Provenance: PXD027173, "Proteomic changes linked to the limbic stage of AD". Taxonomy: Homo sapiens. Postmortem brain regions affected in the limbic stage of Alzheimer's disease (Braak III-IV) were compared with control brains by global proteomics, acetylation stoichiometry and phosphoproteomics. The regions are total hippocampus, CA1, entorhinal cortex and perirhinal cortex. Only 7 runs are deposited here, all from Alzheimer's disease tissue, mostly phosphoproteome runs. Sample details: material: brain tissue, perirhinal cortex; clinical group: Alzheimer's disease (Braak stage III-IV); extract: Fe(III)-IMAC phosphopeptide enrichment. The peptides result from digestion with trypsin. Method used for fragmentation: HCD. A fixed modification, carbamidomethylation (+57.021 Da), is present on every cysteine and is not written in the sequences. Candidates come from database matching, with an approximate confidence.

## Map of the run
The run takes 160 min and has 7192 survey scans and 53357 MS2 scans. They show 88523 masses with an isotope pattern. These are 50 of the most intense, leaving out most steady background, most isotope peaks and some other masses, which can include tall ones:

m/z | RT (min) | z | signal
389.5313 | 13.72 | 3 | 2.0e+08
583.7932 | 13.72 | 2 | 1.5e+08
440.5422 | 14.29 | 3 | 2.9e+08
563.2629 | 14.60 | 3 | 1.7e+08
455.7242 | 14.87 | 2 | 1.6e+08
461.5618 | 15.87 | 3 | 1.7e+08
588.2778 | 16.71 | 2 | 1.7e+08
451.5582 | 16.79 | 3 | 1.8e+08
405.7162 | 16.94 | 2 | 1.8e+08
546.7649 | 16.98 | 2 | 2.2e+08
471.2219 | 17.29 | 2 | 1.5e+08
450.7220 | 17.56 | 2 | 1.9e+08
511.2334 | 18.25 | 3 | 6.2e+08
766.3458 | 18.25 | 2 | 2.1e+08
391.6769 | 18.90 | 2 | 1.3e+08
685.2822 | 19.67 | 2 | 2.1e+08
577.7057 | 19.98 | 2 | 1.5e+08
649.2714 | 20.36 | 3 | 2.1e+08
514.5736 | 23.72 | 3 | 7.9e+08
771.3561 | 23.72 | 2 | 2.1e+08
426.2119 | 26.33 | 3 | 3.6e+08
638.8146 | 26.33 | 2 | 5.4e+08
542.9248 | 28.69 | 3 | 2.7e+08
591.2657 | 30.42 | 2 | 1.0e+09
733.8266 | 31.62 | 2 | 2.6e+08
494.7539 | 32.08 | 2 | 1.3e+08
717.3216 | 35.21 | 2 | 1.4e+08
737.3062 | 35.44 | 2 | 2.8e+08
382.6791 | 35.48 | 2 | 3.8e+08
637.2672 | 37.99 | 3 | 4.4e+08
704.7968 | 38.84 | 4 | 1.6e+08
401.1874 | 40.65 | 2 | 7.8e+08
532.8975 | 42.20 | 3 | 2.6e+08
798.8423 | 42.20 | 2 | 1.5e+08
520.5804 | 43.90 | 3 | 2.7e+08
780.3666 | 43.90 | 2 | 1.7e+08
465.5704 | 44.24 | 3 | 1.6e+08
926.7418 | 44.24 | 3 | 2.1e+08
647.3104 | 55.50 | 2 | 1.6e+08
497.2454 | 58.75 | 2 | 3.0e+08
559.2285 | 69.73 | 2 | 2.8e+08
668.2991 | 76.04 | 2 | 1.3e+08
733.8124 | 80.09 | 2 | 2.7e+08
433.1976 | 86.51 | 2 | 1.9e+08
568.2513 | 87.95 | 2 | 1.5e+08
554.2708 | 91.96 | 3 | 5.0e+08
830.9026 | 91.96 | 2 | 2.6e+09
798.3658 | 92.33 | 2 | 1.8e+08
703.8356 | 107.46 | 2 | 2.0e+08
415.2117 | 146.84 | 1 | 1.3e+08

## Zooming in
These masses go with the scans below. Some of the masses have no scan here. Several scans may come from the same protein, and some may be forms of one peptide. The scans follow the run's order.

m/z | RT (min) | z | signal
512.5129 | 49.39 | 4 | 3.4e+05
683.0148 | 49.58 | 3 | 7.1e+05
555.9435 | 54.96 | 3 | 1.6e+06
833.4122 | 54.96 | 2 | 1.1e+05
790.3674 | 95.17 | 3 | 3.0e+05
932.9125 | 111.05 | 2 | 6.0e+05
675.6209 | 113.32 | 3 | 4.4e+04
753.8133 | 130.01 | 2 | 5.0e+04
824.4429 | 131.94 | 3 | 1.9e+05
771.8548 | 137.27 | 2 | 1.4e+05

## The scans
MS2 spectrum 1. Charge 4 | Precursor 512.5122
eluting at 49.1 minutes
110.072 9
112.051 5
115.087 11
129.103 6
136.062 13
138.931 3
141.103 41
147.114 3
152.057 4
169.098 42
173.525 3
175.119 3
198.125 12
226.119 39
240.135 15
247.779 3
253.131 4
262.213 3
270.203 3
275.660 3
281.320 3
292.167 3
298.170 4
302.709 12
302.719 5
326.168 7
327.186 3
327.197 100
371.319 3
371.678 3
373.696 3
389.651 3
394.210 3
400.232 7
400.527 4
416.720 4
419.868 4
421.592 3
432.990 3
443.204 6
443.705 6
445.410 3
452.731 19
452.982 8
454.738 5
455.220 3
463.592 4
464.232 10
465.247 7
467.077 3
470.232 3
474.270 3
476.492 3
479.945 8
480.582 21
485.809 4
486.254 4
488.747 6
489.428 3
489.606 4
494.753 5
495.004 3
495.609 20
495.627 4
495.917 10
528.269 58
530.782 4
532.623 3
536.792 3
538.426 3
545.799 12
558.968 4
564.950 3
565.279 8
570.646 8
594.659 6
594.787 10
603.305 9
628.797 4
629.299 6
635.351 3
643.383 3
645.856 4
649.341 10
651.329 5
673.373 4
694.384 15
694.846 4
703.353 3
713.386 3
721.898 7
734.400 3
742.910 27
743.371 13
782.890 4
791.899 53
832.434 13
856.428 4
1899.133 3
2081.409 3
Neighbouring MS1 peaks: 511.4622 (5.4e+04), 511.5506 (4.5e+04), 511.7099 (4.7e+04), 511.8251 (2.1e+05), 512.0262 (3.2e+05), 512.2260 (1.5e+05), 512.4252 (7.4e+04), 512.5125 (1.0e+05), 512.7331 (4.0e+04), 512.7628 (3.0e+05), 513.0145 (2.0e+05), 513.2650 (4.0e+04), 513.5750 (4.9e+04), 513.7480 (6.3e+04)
Proposed sequence: APAPQPPSLPDRS[Phospho]PRPQR
Confidence: high
Peak annotations: 141.103 = a2, 169.098 = b2, 175.119 = y1, 198.125 = internal PQ-CO, 226.119 = internal PQ, 240.135 = b3, 326.168 = y7+++, 327.197 = y5++, 394.210 = internal PAPQ, 400.232 = y3, 452.731 = y15++++, 452.982 = y15++++ isotope, 465.247 = b5, 488.747 = y7++, 494.753 = y17++++, 495.004 = y17++++ isotope, 495.917 = y12+++, 528.269 = y13+++, 545.799 = y9-H3PO4++, 594.787 = y9++, 603.305 = y15+++, 645.856 = y11-H3PO4++, 651.329 = y10++, 694.384 = y12-H3PO4++, 694.846 = y11++, 742.910 = y13-H3PO4++, 743.371 = y12++, 782.890 = y13-H2O++, 791.899 = y13++

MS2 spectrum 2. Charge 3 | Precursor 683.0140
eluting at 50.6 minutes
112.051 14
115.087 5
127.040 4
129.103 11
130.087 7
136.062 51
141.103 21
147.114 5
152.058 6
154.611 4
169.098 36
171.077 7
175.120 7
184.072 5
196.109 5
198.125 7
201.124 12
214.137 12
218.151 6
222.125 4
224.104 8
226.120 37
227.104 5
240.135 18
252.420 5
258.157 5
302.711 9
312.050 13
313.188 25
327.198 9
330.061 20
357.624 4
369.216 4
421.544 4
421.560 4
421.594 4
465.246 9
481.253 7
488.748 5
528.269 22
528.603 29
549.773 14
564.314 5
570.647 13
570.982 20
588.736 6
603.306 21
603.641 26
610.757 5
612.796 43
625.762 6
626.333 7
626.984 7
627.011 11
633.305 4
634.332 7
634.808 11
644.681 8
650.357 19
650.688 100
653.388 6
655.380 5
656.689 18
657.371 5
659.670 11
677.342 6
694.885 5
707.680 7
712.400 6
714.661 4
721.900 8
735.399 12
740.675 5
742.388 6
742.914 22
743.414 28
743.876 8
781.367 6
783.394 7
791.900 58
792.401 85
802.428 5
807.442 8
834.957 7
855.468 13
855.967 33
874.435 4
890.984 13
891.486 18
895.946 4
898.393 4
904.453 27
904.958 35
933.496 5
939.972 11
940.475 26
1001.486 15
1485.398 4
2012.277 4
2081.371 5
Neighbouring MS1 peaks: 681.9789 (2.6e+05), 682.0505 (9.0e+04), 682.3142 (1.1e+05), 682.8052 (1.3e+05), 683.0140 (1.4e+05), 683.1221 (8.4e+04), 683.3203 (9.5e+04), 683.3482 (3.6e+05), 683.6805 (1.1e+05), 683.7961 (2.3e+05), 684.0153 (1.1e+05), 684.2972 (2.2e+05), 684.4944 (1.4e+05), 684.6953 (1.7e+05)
The same neutral mass as scan 1, at another charge. The peaks in common include that scan's b2, b3, b5, y1, y5++, y7++, y13++ and y15+++.
Proposed sequence: APAPQPPSLPDRS[Phospho]PRPQR
Confidence: fairly high
Peak annotations: 141.103 = a2, 169.098 = b2, 175.120 = y1, 222.125 = b3-H2O, 240.135 = b3, 327.198 = y5++, 465.246 = b5, 488.748 = y7++, 603.306 = y15+++, 603.641 = y15+++ isotope, 626.984 = y16+++, 650.357 = precursor-H3PO4+++, 653.388 = y5, 677.342 = precursor-NH3+++, 742.914 = y13-H3PO4++, 743.414 = y13-H3PO4++ isotope, 783.394 = y13-NH3++, 791.900 = y13++, 792.401 = y13++ isotope, 855.468 = y15-H3PO4++, 890.984 = y16-H3PO4++, 891.486 = y16-H3PO4++ isotope, 895.946 = y15-NH3++, 904.453 = y15++, 904.958 = y15++ isotope, 939.972 = y16++

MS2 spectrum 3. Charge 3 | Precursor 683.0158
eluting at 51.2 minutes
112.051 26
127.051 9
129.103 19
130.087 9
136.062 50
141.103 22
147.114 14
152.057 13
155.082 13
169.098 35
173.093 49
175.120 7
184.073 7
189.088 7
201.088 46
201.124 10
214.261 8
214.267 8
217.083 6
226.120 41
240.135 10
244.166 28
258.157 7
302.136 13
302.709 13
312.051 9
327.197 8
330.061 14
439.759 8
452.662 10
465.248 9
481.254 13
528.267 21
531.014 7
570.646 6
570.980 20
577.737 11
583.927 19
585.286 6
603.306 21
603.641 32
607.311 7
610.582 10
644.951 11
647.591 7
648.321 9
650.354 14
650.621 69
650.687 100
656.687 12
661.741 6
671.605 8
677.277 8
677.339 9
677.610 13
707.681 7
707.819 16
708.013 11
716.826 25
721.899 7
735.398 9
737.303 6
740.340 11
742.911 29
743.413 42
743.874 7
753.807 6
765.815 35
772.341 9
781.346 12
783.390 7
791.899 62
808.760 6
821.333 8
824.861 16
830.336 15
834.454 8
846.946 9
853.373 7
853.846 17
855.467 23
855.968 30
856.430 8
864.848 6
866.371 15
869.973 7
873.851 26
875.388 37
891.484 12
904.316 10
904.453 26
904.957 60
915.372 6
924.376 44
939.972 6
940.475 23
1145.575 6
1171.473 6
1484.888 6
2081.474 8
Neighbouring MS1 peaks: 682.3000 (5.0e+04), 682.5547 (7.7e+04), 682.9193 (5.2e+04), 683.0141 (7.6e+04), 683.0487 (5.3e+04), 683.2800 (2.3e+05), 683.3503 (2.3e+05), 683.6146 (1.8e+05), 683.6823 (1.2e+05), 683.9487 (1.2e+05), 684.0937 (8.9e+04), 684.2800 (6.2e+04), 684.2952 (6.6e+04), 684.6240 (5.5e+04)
Same precursor as scan 2. Shared peaks include scan 2's b3, b5, y1, y5++, y13++, y15++, y15+++ and y16++.
Proposed sequence: APAPQPPSLPDRS[Phospho]PRPQR
Confidence: fairly high
Peak annotations: 141.103 = a2, 169.098 = b2, 175.120 = y1, 240.135 = b3, 327.197 = y5++, 439.759 = y7-H3PO4++, 465.248 = b5, 603.306 = y15+++, 603.641 = y15+++ isotope, 650.354 = precursor-H3PO4+++, 677.339 = precursor-NH3+++, 742.911 = y13-H3PO4++, 743.413 = y13-H3PO4++ isotope, 783.390 = y13-NH3++, 791.899 = y13++, 855.467 = y15-H3PO4++, 855.968 = y15-H3PO4++ isotope, 904.453 = y15++, 939.972 = y16++

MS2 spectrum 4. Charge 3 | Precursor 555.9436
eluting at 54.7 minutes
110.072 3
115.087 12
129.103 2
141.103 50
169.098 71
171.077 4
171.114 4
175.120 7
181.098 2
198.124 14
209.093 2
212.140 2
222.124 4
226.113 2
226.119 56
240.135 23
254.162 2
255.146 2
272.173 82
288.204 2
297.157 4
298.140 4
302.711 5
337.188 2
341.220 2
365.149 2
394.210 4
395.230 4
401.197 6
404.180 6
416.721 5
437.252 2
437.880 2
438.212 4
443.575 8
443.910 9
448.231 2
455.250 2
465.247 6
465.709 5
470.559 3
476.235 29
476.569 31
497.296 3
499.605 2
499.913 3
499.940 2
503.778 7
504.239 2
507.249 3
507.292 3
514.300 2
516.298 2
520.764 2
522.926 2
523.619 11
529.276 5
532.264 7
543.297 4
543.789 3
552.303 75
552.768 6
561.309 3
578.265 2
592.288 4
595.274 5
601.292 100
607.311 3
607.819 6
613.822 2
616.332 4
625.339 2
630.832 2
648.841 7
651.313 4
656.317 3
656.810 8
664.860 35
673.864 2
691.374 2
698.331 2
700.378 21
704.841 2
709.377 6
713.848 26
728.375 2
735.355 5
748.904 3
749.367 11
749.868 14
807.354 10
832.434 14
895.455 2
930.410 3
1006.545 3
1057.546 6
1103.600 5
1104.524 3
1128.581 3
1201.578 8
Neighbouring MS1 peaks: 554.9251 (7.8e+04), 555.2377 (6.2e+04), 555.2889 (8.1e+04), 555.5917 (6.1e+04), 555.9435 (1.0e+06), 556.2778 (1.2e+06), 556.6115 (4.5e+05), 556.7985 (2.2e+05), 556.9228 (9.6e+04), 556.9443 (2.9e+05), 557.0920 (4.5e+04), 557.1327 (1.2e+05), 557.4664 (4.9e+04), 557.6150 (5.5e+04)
Compared with scan 1, the neutral mass is about 381.21 Da lighter. The peaks in common include scan 1's b2, b3, b5 and y1. Moved by the same mass, divided by the ion's charge: scan 1's y7++ to 298.140 (y4++ here), y9++ to 404.180 (y6++ here), y11++ to 504.239 (y8++ here), y12++ to 552.768 (y9++ here), y13++ to 601.292 (y10++ here).
Proposed sequence: APAPQPPSLPDRS[Phospho]PR
Confidence: high
Peak annotations: 141.103 = a2, 169.098 = b2, 175.120 = y1, 198.124 = internal PQ-CO, 212.140 = a3, 222.124 = b3-H2O, 226.119 = internal PQ, 240.135 = b3, 254.162 = y2-H2O, 255.146 = y2-NH3, 272.173 = y2, 297.157 = internal APQ, 298.140 = y4++, 337.188 = b4, 394.210 = internal PAPQ, 395.230 = internal PPSL, 404.180 = y6++, 437.252 = a5, 455.250 = y8-H3PO4++, 465.247 = b5, 476.235 = y12+++, 476.569 = y12+++ isotope, 497.296 = y4-H3PO4, 499.913 = y13+++, 503.778 = y9-H3PO4++, 504.239 = y8++, 532.264 = y14+++, 552.303 = y10-H3PO4++, 552.768 = y9++, 592.288 = y10-H2O++, 595.274 = y4, 601.292 = y10++, 607.311 = internal PPSLPD, 616.332 = y11-H3PO4++, 648.841 = b13-H3PO4++, 656.317 = y11-H2O++, 656.810 = y11-NH3++, 664.860 = y12-H3PO4++, 700.378 = y13-H3PO4++, 704.841 = y12-H2O++, 709.377 = y6-H3PO4, 713.848 = y12++, 728.375 = b8-H2O, 748.904 = y14-H3PO4++, 749.367 = y13++, 749.868 = y13++ isotope, 807.354 = y6, 1006.545 = y9-H3PO4, 1103.600 = y10-H3PO4, 1104.524 = y9, 1201.578 = y10

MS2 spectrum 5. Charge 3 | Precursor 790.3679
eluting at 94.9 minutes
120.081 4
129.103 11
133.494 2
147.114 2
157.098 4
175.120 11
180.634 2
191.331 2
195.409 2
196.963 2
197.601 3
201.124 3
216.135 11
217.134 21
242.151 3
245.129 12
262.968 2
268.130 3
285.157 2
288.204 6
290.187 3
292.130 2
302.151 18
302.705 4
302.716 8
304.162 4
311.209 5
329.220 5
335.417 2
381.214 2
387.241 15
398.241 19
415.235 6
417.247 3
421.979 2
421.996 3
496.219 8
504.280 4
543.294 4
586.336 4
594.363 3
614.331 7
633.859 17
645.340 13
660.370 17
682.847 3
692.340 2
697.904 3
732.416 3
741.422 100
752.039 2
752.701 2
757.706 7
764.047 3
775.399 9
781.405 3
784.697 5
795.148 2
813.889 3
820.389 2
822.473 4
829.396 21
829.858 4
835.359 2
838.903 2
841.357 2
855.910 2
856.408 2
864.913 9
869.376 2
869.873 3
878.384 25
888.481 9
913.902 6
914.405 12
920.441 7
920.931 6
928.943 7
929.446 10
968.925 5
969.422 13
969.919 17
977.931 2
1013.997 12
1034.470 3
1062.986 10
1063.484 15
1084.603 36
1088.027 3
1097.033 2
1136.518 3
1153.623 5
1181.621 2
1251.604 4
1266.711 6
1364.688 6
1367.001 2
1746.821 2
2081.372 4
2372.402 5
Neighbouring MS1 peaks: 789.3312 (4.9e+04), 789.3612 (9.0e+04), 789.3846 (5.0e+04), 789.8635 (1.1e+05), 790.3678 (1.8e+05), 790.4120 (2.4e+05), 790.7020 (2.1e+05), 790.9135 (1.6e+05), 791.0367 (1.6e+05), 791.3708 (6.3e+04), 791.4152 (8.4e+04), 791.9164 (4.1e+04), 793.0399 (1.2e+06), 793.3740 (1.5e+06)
Proposed sequence: PFGIQAPGGTSQMERS[Phospho]PMLER
Confidence: low
Could also be: PFGIQAPGGTS[Phospho]QMERSPMLER (very low); PFGIQAPGGT[Phospho]SQMERSPMLER (very low)
Same sequence; the site is what is uncertain.
Peak annotations (top candidate): 120.081 = imm F, 175.120 = y1, 217.134 = a2, 245.129 = b2, 302.151 = b3, 304.162 = y2, 387.241 = a4, 415.235 = b4, 417.247 = y3, 543.294 = b5, 586.336 = a6, 614.331 = b6, 645.340 = y5, 757.706 = precursor-H3PO4+++, 784.697 = precursor-NH3+++, 813.889 = b16-H3PO4++, 829.396 = y15-H3PO4++, 829.858 = y14++, 864.913 = y16-H3PO4++, 869.376 = y15-H2O++, 869.873 = y15-NH3++, 878.384 = y15++, 913.902 = y16++, 914.405 = y16++ isotope, 928.943 = y17-H3PO4++, 929.446 = y17-H3PO4++ isotope, 968.925 = y17-H2O++, 969.422 = y17-NH3++, 969.919 = y17-NH3++ isotope, 977.931 = y17++, 1013.997 = y19-H3PO4++, 1034.470 = y18++, 1062.986 = y19++, 1063.484 = y19++ isotope, 1136.518 = y20++

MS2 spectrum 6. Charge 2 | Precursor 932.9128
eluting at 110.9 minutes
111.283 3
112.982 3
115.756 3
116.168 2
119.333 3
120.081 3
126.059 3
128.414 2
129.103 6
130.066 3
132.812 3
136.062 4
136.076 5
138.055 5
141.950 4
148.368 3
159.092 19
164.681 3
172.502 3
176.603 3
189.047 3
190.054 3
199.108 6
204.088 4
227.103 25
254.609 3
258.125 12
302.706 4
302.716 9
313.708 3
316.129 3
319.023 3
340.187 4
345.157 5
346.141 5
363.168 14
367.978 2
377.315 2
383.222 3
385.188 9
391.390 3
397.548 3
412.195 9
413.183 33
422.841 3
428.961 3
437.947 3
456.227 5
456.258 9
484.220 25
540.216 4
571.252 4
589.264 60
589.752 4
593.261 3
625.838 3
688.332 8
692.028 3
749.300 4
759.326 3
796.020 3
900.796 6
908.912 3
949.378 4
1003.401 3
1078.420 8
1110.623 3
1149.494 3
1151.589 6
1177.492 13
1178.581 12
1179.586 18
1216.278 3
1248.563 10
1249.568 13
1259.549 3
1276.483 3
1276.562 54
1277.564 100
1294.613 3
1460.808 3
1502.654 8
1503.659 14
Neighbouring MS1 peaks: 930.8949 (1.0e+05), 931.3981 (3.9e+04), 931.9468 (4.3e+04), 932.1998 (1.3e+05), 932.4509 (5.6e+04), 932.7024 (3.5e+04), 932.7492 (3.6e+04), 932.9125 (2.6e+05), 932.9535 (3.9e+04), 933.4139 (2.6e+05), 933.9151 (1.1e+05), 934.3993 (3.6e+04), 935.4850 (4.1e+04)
Proposed sequence: DRAS[Phospho]PAAAEEVVPEWAS
Confidence: fairly high
Peak annotations: 159.092 = imm W, 345.157 = y3-H2O, 363.168 = y3, 412.195 = b4-H3PO4, 413.183 = internal PEW, 484.220 = internal PEWA, 571.252 = y5-H2O, 589.264 = y5, 688.332 = y6, 749.300 = b7, 949.378 = b9, 1078.420 = b10, 1149.494 = a11, 1177.492 = b11, 1178.581 = b12-H3PO4, 1248.563 = a12, 1249.568 = a12 isotope, 1276.562 = b12, 1502.654 = b14, 1503.659 = b14 isotope

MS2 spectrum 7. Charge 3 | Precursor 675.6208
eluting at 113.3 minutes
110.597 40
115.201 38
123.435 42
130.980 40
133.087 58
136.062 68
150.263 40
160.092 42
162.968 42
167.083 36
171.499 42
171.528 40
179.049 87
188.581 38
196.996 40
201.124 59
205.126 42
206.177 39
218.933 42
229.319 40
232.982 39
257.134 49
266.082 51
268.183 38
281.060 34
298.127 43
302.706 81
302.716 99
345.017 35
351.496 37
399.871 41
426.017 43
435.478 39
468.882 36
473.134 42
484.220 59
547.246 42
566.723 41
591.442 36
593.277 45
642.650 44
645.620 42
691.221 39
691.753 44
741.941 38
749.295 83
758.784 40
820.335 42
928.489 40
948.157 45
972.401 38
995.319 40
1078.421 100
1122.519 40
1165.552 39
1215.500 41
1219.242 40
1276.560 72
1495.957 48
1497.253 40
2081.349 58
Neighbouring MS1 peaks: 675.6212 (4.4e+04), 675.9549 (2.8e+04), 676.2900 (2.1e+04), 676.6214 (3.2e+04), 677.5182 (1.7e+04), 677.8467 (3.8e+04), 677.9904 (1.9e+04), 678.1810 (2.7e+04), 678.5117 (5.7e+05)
Compared with scan 6, the neutral mass is about 160.03 Da heavier. Shared peaks include that scan's b7, b10 and b12.
Proposed sequence: DRAS[Phospho]PAAAEEVVPEWASC
Confidence: medium
Peak annotations: 179.049 = y1, 266.082 = y2, 749.295 = b7, 820.335 = b8, 1078.421 = b10, 1276.560 = b12

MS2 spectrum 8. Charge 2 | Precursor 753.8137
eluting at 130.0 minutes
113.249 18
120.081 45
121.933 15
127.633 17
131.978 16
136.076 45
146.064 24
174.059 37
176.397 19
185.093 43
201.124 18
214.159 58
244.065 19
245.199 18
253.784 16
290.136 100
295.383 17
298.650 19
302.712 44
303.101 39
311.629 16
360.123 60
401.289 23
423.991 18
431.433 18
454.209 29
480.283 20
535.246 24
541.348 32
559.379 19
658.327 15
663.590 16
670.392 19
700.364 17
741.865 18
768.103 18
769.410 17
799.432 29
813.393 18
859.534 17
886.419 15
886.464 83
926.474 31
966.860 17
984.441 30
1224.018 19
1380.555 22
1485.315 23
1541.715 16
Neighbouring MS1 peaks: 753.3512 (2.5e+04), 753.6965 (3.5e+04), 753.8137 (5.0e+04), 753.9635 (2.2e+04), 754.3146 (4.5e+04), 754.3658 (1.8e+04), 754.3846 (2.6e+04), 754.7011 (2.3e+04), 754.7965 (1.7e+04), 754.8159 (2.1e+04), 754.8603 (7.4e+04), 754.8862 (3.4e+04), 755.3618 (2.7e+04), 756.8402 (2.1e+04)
Proposed sequence: [Acetyl]-MEGYSEEAS[Phospho]LLR
Confidence: high
Peak annotations: 136.076 = imm Y, 146.064 = a1, 174.059 = b1, 303.101 = b2, 360.123 = b3, 401.289 = y3, 541.348 = y5-H3PO4, 670.392 = y6-H3PO4, 799.432 = y7-H3PO4, 886.464 = y8-H3PO4, 984.441 = y8

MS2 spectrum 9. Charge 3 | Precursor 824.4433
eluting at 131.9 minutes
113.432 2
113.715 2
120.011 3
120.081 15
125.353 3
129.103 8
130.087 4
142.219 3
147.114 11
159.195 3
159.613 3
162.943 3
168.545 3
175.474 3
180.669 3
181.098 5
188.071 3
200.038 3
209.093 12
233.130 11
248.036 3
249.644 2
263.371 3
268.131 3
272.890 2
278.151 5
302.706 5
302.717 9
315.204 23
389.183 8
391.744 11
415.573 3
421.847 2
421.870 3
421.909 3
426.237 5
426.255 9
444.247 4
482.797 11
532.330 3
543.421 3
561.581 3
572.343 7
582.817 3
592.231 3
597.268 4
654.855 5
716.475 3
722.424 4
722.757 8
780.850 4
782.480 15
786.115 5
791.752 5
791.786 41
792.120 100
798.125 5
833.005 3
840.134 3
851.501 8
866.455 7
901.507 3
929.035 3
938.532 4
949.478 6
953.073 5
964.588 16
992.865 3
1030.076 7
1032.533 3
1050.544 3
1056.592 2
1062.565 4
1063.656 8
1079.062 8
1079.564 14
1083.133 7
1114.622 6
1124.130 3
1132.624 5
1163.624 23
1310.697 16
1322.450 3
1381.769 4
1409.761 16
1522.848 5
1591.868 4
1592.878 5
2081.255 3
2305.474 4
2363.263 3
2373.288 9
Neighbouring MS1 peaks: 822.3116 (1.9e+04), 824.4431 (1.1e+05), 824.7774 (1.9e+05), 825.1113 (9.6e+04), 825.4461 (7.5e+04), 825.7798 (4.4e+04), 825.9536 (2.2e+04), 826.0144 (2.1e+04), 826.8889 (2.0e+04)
Proposed sequence: [Gln->pyro-Glu]-QPPYQLRPSLFVLS[Phospho]PIKEPAK
Confidence: high
Peak annotations: 120.081 = imm F, 129.103 = y1-H2O, 130.087 = y1-NH3, 147.114 = y1, 181.098 = a2, 209.093 = b2, 278.151 = a3, 315.204 = y3, 389.183 = internal PYQ, 391.744 = y7++, 426.237 = y4-H2O, 426.255 = y8-H3PO4++, 444.247 = y4, 482.797 = y9-H3PO4++, 532.330 = y10-H3PO4++, 572.343 = y5, 597.268 = b5, 654.855 = y11++, 782.480 = y7, 791.786 = precursor-H3PO4+++, 792.120 = precursor-H3PO4+++ isotope, 851.501 = y8-H3PO4, 866.455 = b7, 901.507 = b16-H3PO4++, 929.035 = y16-H2O++, 949.478 = y8, 953.073 = y17-H3PO4++, 964.588 = y9-H3PO4, 1030.076 = b18-H3PO4++, 1032.533 = b9-H2O, 1050.544 = b9, 1062.565 = y9, 1063.656 = y10-H3PO4, 1079.062 = b18++, 1079.564 = b18++ isotope, 1083.133 = y19-H3PO4++, 1163.624 = b10, 1310.697 = b11, 1381.769 = a12, 1409.761 = b12, 1522.848 = b13, 1591.868 = b14-H3PO4, 1592.878 = b14-H3PO4 isotope

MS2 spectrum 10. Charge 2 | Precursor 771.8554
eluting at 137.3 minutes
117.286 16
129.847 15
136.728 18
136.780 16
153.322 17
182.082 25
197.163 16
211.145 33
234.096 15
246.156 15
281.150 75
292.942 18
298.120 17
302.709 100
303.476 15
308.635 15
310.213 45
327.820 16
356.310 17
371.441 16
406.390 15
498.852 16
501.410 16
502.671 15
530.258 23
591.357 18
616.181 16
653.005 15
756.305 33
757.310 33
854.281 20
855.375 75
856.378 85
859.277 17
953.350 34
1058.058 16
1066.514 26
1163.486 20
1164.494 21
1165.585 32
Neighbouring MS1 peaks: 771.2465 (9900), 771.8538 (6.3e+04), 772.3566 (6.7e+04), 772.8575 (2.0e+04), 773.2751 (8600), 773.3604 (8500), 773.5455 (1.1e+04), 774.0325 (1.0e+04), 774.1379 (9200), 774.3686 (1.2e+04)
Proposed sequence: VAS[Phospho]EEEEVPLVVY
Confidence: fairly high
Peak annotations: 182.082 = y1, 281.150 = y2, 310.213 = internal VPL, 756.305 = b7-H3PO4, 854.281 = b7, 855.375 = b8-H3PO4, 953.350 = b8, 1163.486 = b10, 1164.494 = b10 isotope

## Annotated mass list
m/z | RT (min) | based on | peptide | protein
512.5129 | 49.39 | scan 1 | APAPQPPSLPDRS[Phospho]PRPQR | SYNPO
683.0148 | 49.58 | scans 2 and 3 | APAPQPPSLPDRS[Phospho]PRPQR | SYNPO
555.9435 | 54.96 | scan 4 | APAPQPPSLPDRS[Phospho]PR | SYNPO
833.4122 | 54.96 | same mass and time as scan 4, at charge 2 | APAPQPPSLPDRS[Phospho]PR | SYNPO
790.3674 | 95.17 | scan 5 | PFGIQAPGGTSQMERS[Phospho]PMLER (site uncertain) | SYNPO
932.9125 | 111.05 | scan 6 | DRAS[Phospho]PAAAEEVVPEWAS | SYNPO
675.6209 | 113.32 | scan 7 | DRAS[Phospho]PAAAEEVVPEWASC (uncertain) | SYNPO, if the peptide is right
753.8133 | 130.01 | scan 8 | [Acetyl]-MEGYSEEAS[Phospho]LLR | SYNPO
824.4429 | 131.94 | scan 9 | [Gln->pyro-Glu]-QPPYQLRPSLFVLS[Phospho]PIKEPAK | SYNPO
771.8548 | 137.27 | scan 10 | VAS[Phospho]EEEEVPLVVY | SYNPO

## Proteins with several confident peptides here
- Scans 1, 2, 3, 4, 5, 6, 8, 9 and 10: 7 peptides of Synaptopodin (SYNPO, Q8N3V7). These scans cover residues 245-256, 261-273, 486-506, 513-530, 682-698 and 806-826 of its 929 residues. Scan 7 may belong here too.